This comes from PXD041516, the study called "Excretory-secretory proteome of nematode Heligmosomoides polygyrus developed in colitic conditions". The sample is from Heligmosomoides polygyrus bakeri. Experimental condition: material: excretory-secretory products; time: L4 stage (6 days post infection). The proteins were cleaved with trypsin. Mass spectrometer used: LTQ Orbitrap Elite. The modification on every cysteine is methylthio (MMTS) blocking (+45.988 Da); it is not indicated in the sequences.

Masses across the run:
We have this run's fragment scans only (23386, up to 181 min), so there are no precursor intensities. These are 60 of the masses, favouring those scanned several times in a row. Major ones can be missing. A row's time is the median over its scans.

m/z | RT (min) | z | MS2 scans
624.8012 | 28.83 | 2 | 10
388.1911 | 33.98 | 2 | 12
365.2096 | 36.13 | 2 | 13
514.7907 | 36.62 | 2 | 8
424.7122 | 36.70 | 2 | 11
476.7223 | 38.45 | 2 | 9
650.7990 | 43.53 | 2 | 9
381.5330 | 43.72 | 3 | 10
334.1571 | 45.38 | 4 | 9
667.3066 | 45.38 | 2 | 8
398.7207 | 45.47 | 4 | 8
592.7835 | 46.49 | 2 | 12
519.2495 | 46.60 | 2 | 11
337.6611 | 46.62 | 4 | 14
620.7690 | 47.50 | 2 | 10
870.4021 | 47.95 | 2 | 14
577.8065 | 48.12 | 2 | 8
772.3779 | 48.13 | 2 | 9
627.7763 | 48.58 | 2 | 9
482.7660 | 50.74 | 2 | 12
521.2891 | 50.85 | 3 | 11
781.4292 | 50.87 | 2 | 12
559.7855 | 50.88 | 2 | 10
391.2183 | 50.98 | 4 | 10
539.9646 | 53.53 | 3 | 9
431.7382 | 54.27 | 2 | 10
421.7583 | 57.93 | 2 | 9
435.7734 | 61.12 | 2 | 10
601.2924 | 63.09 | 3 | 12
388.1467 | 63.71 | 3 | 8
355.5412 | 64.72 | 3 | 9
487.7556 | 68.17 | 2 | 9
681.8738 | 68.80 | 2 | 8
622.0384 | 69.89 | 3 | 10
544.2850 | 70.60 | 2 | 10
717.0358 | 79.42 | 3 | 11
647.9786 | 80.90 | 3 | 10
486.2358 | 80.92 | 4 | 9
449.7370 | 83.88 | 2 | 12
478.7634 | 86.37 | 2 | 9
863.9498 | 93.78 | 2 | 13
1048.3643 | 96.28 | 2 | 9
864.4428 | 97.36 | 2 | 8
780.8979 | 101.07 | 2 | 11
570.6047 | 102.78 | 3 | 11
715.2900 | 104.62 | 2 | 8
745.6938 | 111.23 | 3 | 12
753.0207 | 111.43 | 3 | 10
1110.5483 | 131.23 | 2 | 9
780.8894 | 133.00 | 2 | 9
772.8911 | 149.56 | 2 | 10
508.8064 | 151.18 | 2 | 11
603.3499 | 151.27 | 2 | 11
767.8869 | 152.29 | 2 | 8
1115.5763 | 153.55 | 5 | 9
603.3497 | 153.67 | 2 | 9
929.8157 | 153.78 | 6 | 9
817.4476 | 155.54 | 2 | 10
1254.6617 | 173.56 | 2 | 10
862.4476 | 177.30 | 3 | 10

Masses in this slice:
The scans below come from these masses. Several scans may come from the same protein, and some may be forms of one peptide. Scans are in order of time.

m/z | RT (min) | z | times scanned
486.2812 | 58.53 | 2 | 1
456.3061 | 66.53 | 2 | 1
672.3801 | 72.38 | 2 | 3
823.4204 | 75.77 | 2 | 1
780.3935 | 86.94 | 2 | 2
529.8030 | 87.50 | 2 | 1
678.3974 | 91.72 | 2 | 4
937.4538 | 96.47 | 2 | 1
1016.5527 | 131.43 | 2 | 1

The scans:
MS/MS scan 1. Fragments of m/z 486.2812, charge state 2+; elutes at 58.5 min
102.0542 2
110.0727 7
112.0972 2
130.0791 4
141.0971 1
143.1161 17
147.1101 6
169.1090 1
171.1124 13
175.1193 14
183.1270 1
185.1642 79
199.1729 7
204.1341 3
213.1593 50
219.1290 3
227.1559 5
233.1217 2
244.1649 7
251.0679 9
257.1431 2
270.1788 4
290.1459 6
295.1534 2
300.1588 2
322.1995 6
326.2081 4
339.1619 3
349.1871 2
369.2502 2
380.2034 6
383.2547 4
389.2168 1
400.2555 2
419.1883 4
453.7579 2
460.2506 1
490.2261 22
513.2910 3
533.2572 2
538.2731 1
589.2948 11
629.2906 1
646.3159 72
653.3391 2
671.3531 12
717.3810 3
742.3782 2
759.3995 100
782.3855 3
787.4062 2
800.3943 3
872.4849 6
Suggested sequence: VIIGVAEDR
P(correct): 0.99
Protein: Gnk2-homologous domain-containing protein (HPBE_LOCUS25393, A0A183GRS4)
Peak assignments:
- immonium E, 102.0542
- int(IG), 171.1124
- y1, 175.1193
- a2, 185.1642
- b2, 213.1593
- int(IGV), 270.1788
- y2, 290.1459
- y5 2+, 295.1534
- y7 2+, 380.2034
- y3, 419.1883
- y4, 490.2261
- y5, 589.2948
- y6-NH3, 629.2906
- y6, 646.3159
- y7-NH3, 742.3782
- y7, 759.3995
- y8, 872.4849

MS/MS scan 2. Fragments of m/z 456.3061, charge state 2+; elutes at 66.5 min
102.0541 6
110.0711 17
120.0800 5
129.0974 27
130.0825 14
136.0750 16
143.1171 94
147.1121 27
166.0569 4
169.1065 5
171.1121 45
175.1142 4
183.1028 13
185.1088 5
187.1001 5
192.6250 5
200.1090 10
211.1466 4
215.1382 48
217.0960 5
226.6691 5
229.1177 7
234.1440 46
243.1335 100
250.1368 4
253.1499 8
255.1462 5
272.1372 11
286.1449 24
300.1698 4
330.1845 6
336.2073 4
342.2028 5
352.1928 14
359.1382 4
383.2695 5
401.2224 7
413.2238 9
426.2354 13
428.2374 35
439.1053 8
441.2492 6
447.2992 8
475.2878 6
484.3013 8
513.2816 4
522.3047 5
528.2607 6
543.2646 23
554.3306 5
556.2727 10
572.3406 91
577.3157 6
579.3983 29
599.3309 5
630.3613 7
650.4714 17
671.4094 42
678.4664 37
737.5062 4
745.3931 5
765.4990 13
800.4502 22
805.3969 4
Suggested sequence: LRLPVVSK
P(correct): 0.50
Runners-up: other 0.50
Protein: Tyrosinase_Cu-bd domain-containing protein (HPBE_LOCUS18216, A0A183G8L0), if the peptide is right
Peak assignments:
- y1, 147.1121
- y2, 234.1440
- b3, 383.2695
- parent-H2O 2+, 447.2992
- b5, 579.3983
- a6, 650.4714
- b6, 678.4664
- a7, 737.5062
- b7, 765.4990

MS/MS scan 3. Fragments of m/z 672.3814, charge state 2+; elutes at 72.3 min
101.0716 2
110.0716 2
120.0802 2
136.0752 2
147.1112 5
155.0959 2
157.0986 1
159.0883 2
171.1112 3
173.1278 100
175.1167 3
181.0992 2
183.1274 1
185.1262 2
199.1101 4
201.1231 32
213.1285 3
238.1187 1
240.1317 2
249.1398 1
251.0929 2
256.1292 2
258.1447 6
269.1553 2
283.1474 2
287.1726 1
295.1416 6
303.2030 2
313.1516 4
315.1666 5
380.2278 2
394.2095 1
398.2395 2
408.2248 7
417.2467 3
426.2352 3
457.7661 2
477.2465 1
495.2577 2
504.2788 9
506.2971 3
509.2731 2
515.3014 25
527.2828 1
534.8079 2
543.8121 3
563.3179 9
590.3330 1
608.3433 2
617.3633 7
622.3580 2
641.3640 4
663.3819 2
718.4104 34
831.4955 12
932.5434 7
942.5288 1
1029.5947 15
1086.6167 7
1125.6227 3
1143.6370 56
Suggested sequence: TVGGPTITLSNGVK
P(correct): 0.99
Protein: Aldo_ket_red domain-containing protein (HPBE_LOCUS11560, A0A183FTW3)
Peak assignments:
- y1, 147.1112
- int(VG), 157.0986
- int(PT-CO), 171.1112
- a2, 173.1278
- int(PT-H2O), 181.0992
- int(PT), 199.1101
- b2, 201.1231
- int(GPT-H2O), 238.1187
- b3-H2O, 240.1317
- int(GPT), 256.1292
- b3, 258.1447
- a4, 287.1726
- y3, 303.2030
- int(GGPT), 313.1516
- b4, 315.1666
- b5-H2O, 394.2095
- y4, 417.2467
- y9-H2O 2+, 457.7661
- b6-H2O, 495.2577
- y5, 504.2788
- y10-H2O 2+, 506.2971
- y10 2+, 515.3014
- y11-H2O 2+, 534.8079
- y11 2+, 543.8121
- y12-H2O 2+, 563.3179
- b7-H2O, 608.3433
- y6, 617.3633
- parent-H2O 2+, 663.3819
- y7, 718.4104
- y8, 831.4955
- y9, 932.5434
- y10, 1029.5947
- y11, 1086.6167
- y12-H2O, 1125.6227
- y12, 1143.6370

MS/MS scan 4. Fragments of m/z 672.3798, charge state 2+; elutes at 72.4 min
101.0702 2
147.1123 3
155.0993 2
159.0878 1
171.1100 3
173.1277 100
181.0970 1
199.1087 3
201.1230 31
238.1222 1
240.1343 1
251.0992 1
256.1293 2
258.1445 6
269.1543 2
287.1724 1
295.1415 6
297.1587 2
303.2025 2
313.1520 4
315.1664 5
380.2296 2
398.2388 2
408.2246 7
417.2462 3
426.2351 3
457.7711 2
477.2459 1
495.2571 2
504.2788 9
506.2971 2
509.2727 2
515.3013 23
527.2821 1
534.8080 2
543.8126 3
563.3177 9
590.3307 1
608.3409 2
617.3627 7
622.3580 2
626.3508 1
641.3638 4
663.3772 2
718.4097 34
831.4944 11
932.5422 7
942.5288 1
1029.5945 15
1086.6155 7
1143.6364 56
Same precursor as scan 3 and at about the same time. Recurring here: scan 3's y7, y8, y9, y10, y10 2+, y11, y11 2+ and y12.
Suggested sequence: TVGGPTITLSNGVK
P(correct): 0.99
Protein: Aldo_ket_red domain-containing protein (HPBE_LOCUS11560, A0A183FTW3)
Peak assignments:
- y1, 147.1123
- a2, 173.1277
- int(PT-H2O), 181.0970
- int(PT), 199.1087
- b2, 201.1230
- b3-H2O, 240.1343
- int(GPT), 256.1293
- b3, 258.1445
- a4, 287.1724
- b4-H2O, 297.1587
- y3, 303.2025
- int(GGPT), 313.1520
- b4, 315.1664
- y4, 417.2462
- y9-H2O 2+, 457.7711
- b6-H2O, 495.2571
- y5, 504.2788
- y10-H2O 2+, 506.2971
- y10 2+, 515.3013
- y11-H2O 2+, 534.8080
- y11 2+, 543.8126
- y12-H2O 2+, 563.3177
- b7-H2O, 608.3409
- y6, 617.3627
- b7, 626.3508
- parent-H2O 2+, 663.3772
- y7, 718.4097
- y8, 831.4944
- y9, 932.5422
- y10, 1029.5945
- y11, 1086.6155
- y12, 1143.6364

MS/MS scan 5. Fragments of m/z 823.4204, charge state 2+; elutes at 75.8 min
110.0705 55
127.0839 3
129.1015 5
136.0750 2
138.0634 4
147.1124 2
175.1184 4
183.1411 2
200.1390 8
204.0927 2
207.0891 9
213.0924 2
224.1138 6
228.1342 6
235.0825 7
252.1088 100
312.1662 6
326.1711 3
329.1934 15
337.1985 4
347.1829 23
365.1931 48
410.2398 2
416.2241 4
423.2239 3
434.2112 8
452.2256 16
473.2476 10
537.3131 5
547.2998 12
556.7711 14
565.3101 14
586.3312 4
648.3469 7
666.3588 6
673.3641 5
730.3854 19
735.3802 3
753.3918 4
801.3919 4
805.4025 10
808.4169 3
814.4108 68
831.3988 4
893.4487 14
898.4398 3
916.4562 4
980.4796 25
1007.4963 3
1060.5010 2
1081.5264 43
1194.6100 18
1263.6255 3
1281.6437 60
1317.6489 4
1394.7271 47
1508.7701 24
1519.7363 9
Suggested sequence: HNISLTSYGSLGSPGR
P(correct): 0.99
Protein: Aldo_ket_red domain-containing protein (HPBE_LOCUS11560, A0A183FTW3)
Peak assignments:
- immonium H, 110.0705
- immonium Y, 136.0750
- y1, 175.1184
- int(NI-CO), 200.1390
- a2, 224.1138
- int(NI), 228.1342
- b2-NH3, 235.0825
- b2, 252.1088
- y3-NH3, 312.1662
- y3, 329.1934
- a3, 337.1985
- b3-H2O, 347.1829
- b3, 365.1931
- y4, 416.2241
- b4-H2O, 434.2112
- b4, 452.2256
- y5, 473.2476
- a5, 537.3131
- b5-H2O, 547.2998
- b5, 565.3101
- y6, 586.3312
- b6-H2O, 648.3469
- b6, 666.3588
- y7, 673.3641
- y8, 730.3854
- b7-H2O, 735.3802
- b7, 753.3918
- parent-H2O 2+, 814.4108
- y9, 893.4487
- b8-H2O, 898.4398
- b8, 916.4562
- y10, 980.4796
- b10, 1060.5010
- y11, 1081.5264
- y12, 1194.6100
- y13-H2O, 1263.6255
- y13, 1281.6437
- b13, 1317.6489
- y14, 1394.7271
- y15, 1508.7701

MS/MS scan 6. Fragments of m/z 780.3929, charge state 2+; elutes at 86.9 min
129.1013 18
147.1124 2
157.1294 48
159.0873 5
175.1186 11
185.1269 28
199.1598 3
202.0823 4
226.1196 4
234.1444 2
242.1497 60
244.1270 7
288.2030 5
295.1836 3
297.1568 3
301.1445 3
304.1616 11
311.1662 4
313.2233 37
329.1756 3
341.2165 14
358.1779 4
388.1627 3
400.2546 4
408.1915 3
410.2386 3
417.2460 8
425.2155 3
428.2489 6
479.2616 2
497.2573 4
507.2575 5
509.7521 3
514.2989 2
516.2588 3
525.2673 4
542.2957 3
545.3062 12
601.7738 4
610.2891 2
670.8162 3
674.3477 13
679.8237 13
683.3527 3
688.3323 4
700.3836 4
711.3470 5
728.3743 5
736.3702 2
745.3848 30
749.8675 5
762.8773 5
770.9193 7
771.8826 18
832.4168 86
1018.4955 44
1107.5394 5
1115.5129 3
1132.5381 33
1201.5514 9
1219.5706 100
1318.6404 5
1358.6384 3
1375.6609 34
Suggested sequence: AIGVSNWSAEQIER
P(correct): 0.99
Protein: Aldo_ket_red domain-containing protein (HPBE_LOCUS11560, A0A183FTW3)
Peak assignments:
- y1, 175.1186
- b2, 185.1269
- int(SN), 202.0823
- int(GVS-H2O), 226.1196
- b3, 242.1497
- int(GVS), 244.1270
- y2, 304.1616
- a4, 313.2233
- b4, 341.2165
- int(SNW), 388.1627
- a5, 400.2546
- b5-H2O, 410.2386
- y3, 417.2460
- b5, 428.2489
- y8 2+, 509.7521
- a6, 514.2989
- b6-NH3, 525.2673
- b6, 542.2957
- y4, 545.3062
- y10-NH3 2+, 601.7738
- y10 2+, 610.2891
- y5, 674.3477
- y12-NH3 2+, 679.8237
- y12 2+, 688.3323
- b7-NH3, 711.3470
- b7, 728.3743
- y6, 745.3848
- parent-NH3 2+, 771.8826
- y7, 832.4168
- y8, 1018.4955
- y9-NH3, 1115.5129
- y9, 1132.5381
- y10-H2O, 1201.5514
- y10, 1219.5706
- y11, 1318.6404
- y12-NH3, 1358.6384
- y12, 1375.6609

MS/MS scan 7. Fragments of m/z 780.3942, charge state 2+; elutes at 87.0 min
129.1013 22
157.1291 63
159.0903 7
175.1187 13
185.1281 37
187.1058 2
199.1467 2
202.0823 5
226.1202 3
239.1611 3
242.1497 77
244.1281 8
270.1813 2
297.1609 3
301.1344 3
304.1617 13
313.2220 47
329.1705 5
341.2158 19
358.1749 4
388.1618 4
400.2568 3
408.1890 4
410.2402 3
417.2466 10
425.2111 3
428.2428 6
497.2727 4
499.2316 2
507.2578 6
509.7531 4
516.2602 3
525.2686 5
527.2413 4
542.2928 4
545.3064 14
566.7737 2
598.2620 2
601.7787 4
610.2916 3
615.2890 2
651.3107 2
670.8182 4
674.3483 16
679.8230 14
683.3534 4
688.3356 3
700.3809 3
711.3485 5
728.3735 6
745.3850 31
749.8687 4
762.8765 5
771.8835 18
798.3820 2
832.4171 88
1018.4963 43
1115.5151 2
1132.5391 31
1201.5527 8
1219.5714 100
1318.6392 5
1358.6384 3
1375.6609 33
The same precursor as scan 6 and at about the same time. The peaks in common include scan 6's y8, y8 2+, y9, y10, y10 2+, y11, y12 and y12 2+.
Suggested sequence: AIGVSNWSAEQIER
P(correct): 0.99
Protein: Aldo_ket_red domain-containing protein (HPBE_LOCUS11560, A0A183FTW3)
Peak assignments:
- immonium W, 159.0903
- y1, 175.1187
- b2, 185.1281
- int(SN), 202.0823
- int(GVS-H2O), 226.1202
- b3, 242.1497
- int(GVS), 244.1281
- int(IGV), 270.1813
- y2, 304.1617
- a4, 313.2220
- b4, 341.2158
- int(GVSN), 358.1749
- int(SNW), 388.1618
- b5-H2O, 410.2402
- y3, 417.2466
- y8 2+, 509.7531
- b6-NH3, 525.2686
- b6, 542.2928
- y4, 545.3064
- y9 2+, 566.7737
- y10-NH3 2+, 601.7787
- y10 2+, 610.2916
- y11-NH3 2+, 651.3107
- y5, 674.3483
- y12-NH3 2+, 679.8230
- y12 2+, 688.3356
- a7, 700.3809
- b7-NH3, 711.3485
- b7, 728.3735
- y6, 745.3850
- parent-NH3 2+, 771.8835
- b8-NH3, 798.3820
- y7, 832.4171
- y8, 1018.4963
- y9-NH3, 1115.5151
- y9, 1132.5391
- y10-H2O, 1201.5527
- y10, 1219.5714
- y11, 1318.6392
- y12-NH3, 1358.6384
- y12, 1375.6609

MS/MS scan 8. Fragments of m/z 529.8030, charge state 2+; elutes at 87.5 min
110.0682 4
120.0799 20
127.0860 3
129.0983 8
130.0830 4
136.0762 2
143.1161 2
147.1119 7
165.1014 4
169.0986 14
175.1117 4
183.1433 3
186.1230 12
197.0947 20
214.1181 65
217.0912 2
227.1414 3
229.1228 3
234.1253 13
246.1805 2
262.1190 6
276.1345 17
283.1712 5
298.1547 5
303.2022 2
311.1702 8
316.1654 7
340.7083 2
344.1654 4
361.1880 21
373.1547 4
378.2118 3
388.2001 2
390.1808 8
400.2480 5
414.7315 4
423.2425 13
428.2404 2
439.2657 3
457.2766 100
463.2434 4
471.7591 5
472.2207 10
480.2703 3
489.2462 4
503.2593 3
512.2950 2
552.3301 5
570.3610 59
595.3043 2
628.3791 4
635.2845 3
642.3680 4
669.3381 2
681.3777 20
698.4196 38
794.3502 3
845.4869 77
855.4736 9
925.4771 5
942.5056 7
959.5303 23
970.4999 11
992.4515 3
Suggested sequence: VNFQLPGGVK
P(correct): 0.99
Protein: Aldo_ket_red domain-containing protein (HPBE_LOCUS11560, A0A183FTW3)
Peak assignments:
- immonium F, 120.0799
- y1, 147.1119
- a2, 186.1230
- b2-NH3, 197.0947
- b2, 214.1181
- int(NF-CO), 234.1253
- y2, 246.1805
- int(NF), 262.1190
- int(FQ), 276.1345
- y3, 303.2022
- int(PGGV), 311.1702
- b3, 361.1880
- y8-NH3 2+, 414.7315
- y8 2+, 423.2425
- y5, 457.2766
- y9-NH3 2+, 471.7591
- b4-NH3, 472.2207
- y9 2+, 480.2703
- b4, 489.2462
- int(NFQL), 503.2593
- y6, 570.3610
- b6-H2O, 681.3777
- y7, 698.4196
- y8, 845.4869
- y9-NH3, 942.5056
- y9, 959.5303

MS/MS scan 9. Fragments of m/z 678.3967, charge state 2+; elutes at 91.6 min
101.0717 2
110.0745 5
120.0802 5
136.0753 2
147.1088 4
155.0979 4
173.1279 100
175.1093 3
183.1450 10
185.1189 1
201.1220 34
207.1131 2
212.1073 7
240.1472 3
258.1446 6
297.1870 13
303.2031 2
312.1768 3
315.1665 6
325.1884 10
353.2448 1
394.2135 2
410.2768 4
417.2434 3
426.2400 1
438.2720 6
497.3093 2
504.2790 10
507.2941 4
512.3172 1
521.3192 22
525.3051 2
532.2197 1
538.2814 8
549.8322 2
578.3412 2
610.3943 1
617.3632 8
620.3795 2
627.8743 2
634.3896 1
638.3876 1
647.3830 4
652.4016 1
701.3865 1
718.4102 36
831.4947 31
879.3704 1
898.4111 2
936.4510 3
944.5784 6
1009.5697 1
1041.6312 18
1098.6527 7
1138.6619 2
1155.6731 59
Suggested sequence: TVGGPIITLSNGVK
P(correct): 0.99
Protein: a variant or close relative of Aldo_ket_red domain-containing protein (HPBE_LOCUS11560, A0A183FTW3)
Peak assignments:
- a2, 173.1279
- b2, 201.1220
- b3, 258.1446
- y3, 303.2031
- b4, 315.1665
- int(GGPI), 325.1884
- b5-H2O, 394.2135
- y4, 417.2434
- a6, 497.3093
- y5, 504.2790
- b6-H2O, 507.2941
- y10-H2O 2+, 512.3172
- y10 2+, 521.3192
- b6, 525.3051
- y11 2+, 549.8322
- y12 2+, 578.3412
- a7, 610.3943
- y6, 617.3632
- b7-H2O, 620.3795
- y13 2+, 627.8743
- b7, 638.3876
- y7-NH3, 701.3865
- y7, 718.4102
- y8, 831.4947
- y9, 944.5784
- y10, 1041.6312
- y11, 1098.6527
- y12, 1155.6731

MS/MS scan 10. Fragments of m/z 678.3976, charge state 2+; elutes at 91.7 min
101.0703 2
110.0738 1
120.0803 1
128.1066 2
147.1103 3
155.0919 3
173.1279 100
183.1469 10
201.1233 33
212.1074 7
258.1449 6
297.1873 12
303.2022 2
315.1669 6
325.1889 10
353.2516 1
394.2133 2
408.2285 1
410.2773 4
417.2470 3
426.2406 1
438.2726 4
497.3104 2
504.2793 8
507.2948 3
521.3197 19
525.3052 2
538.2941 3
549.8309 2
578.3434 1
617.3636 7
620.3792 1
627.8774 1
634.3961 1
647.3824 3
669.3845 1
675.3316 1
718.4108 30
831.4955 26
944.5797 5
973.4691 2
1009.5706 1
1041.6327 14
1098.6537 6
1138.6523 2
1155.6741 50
The same precursor as scan 9 and at about the same time. Shared peaks include scan 9's y9, y10, y10 2+, y11, y11 2+, y12, y12 2+ and y13 2+.
Suggested sequence: TVGGPIITLSNGVK
P(correct): 0.99
Protein: a variant or close relative of Aldo_ket_red domain-containing protein (HPBE_LOCUS11560, A0A183FTW3)
Peak assignments:
- a2, 173.1279
- b2, 201.1233
- b3, 258.1449
- y3, 303.2022
- b4, 315.1669
- int(GGPI), 325.1889
- b5-H2O, 394.2133
- y4, 417.2470
- a6, 497.3104
- y5, 504.2793
- b6-H2O, 507.2948
- y10 2+, 521.3197
- b6, 525.3052
- y11 2+, 549.8309
- y12 2+, 578.3434
- y6, 617.3636
- b7-H2O, 620.3792
- y13 2+, 627.8774
- y7, 718.4108
- y8, 831.4955
- y9, 944.5797
- y10, 1041.6327
- y11, 1098.6537
- y12-NH3, 1138.6523
- y12, 1155.6741

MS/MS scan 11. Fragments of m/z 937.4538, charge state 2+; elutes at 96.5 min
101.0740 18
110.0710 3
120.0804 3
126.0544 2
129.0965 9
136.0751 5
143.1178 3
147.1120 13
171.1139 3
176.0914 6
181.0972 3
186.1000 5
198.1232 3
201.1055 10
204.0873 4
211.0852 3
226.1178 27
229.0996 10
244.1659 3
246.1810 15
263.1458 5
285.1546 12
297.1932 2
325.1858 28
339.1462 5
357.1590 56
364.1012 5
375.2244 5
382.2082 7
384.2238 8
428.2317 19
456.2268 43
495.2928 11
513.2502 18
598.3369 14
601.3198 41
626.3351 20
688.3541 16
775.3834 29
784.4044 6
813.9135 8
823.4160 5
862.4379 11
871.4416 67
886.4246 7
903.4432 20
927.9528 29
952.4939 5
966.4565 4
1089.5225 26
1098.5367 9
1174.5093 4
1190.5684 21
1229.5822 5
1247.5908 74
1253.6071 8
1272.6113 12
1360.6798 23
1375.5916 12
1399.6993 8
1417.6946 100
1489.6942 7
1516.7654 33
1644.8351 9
Suggested sequence: MPQVGLGTWQSSPEEVK at M+1
P(correct): 0.90
Protein: Aldo_ket_red domain-containing protein (HPBE_LOCUS11560, A0A183FTW3)
Peak assignments:
- int(GL-CO), 143.1178
- y1, 147.1120
- int(GL), 171.1139
- int(PQ-CO), 198.1232
- a2, 201.1055
- int(PQ), 226.1178
- b2, 229.0996
- y2, 246.1810
- int(QVG), 285.1546
- int(PQV), 325.1858
- b3-H2O, 339.1462
- b3, 357.1590
- y3, 375.2244
- int(PQVG), 382.2082
- a4, 428.2317
- b4, 456.2268
- int(PQVGL), 495.2928
- b5, 513.2502
- a6, 598.3369
- y5, 601.3198
- b6, 626.3351
- y6, 688.3541
- y7, 775.3834
- b8, 784.4044
- y15-H2O 2+, 813.9135
- y16-H2O 2+, 862.4379
- y16 2+, 871.4416
- y8-NH3, 886.4246
- y8, 903.4432
- parent-H2O 2+, 927.9528
- y9, 1089.5225
- b10, 1098.5367
- y10, 1190.5684
- y11-H2O, 1229.5822
- y11, 1247.5908
- b12, 1272.6113
- y12, 1360.6798
- y13-H2O, 1399.6993
- y13, 1417.6946
- y14, 1516.7654
- y15, 1644.8351

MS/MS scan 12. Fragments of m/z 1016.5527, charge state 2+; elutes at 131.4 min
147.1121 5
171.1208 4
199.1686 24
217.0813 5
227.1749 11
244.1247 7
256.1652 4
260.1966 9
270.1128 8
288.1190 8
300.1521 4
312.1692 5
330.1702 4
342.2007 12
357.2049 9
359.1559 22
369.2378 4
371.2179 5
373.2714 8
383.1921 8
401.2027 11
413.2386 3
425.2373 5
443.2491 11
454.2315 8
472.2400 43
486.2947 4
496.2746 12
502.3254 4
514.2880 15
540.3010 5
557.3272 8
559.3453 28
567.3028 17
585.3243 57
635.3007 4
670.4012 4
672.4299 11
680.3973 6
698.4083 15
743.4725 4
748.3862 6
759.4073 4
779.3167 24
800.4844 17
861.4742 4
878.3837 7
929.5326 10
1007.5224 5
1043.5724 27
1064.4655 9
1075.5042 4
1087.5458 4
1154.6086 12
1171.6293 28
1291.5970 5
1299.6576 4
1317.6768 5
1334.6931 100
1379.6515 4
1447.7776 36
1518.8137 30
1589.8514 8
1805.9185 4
Suggested sequence: LIDTAAIYQNEGAIGEILK
P(correct): 0.99
Protein: Aldo_ket_red domain-containing protein (HPBE_LOCUS11560, A0A183FTW3)
Peak assignments:
- y1, 147.1121
- int(DT), 217.0813
- b2, 227.1749
- int(AAI), 256.1652
- y2, 260.1966
- int(DTA), 288.1190
- b3, 342.2007
- int(DTAA), 359.1559
- int(IDTA), 401.2027
- int(IGEI), 413.2386
- b4-H2O, 425.2373
- b4, 443.2491
- a5, 486.2947
- b5-H2O, 496.2746
- y4, 502.3254
- b5, 514.2880
- a6, 557.3272
- y5, 559.3453
- b6, 585.3243
- y6, 672.4299
- b7-H2O, 680.3973
- b7, 698.4083
- y7, 743.4725
- y8, 800.4844
- b8, 861.4742
- y9, 929.5326
- y10, 1043.5724
- y11-NH3, 1154.6086
- y11, 1171.6293
- y12-NH3, 1317.6768
- y12, 1334.6931
- y13, 1447.7776
- y14, 1518.8137
- y15, 1589.8514
- y17, 1805.9185

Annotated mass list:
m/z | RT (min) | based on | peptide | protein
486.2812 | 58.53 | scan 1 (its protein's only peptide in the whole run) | VIIGVAEDR | Gnk2-homologous domain-containing protein (A0A183GRS4) (rests on one peptide)
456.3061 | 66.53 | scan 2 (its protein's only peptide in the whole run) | LRLPVVSK (uncertain) | Tyrosinase_Cu-bd domain-containing protein (A0A183G8L0), if the peptide is right (rests on one peptide)
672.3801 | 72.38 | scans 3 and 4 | TVGGPTITLSNGVK | Aldo_ket_red domain-containing protein (A0A183FTW3)
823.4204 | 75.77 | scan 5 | HNISLTSYGSLGSPGR | Aldo_ket_red domain-containing protein (A0A183FTW3)
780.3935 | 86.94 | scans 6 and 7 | AIGVSNWSAEQIER | Aldo_ket_red domain-containing protein (A0A183FTW3)
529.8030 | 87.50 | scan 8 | VNFQLPGGVK | Aldo_ket_red domain-containing protein (A0A183FTW3)
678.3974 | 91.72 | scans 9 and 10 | TVGGPIITLSNGVK | a variant or close relative of Aldo_ket_red domain-containing protein (A0A183FTW3)
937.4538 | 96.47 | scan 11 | MPQVGLGTWQSSPEEVK at M+1 | Aldo_ket_red domain-containing protein (A0A183FTW3)
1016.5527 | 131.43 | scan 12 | LIDTAAIYQNEGAIGEILK | Aldo_ket_red domain-containing protein (A0A183FTW3)

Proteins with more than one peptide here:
- Scans 3, 4, 5, 6, 7, 8, 9, 10, 11 and 12: 7 peptides of Aldo_ket_red domain-containing protein (HPBE_LOCUS11560, A0A183FTW3) or of its close relatives.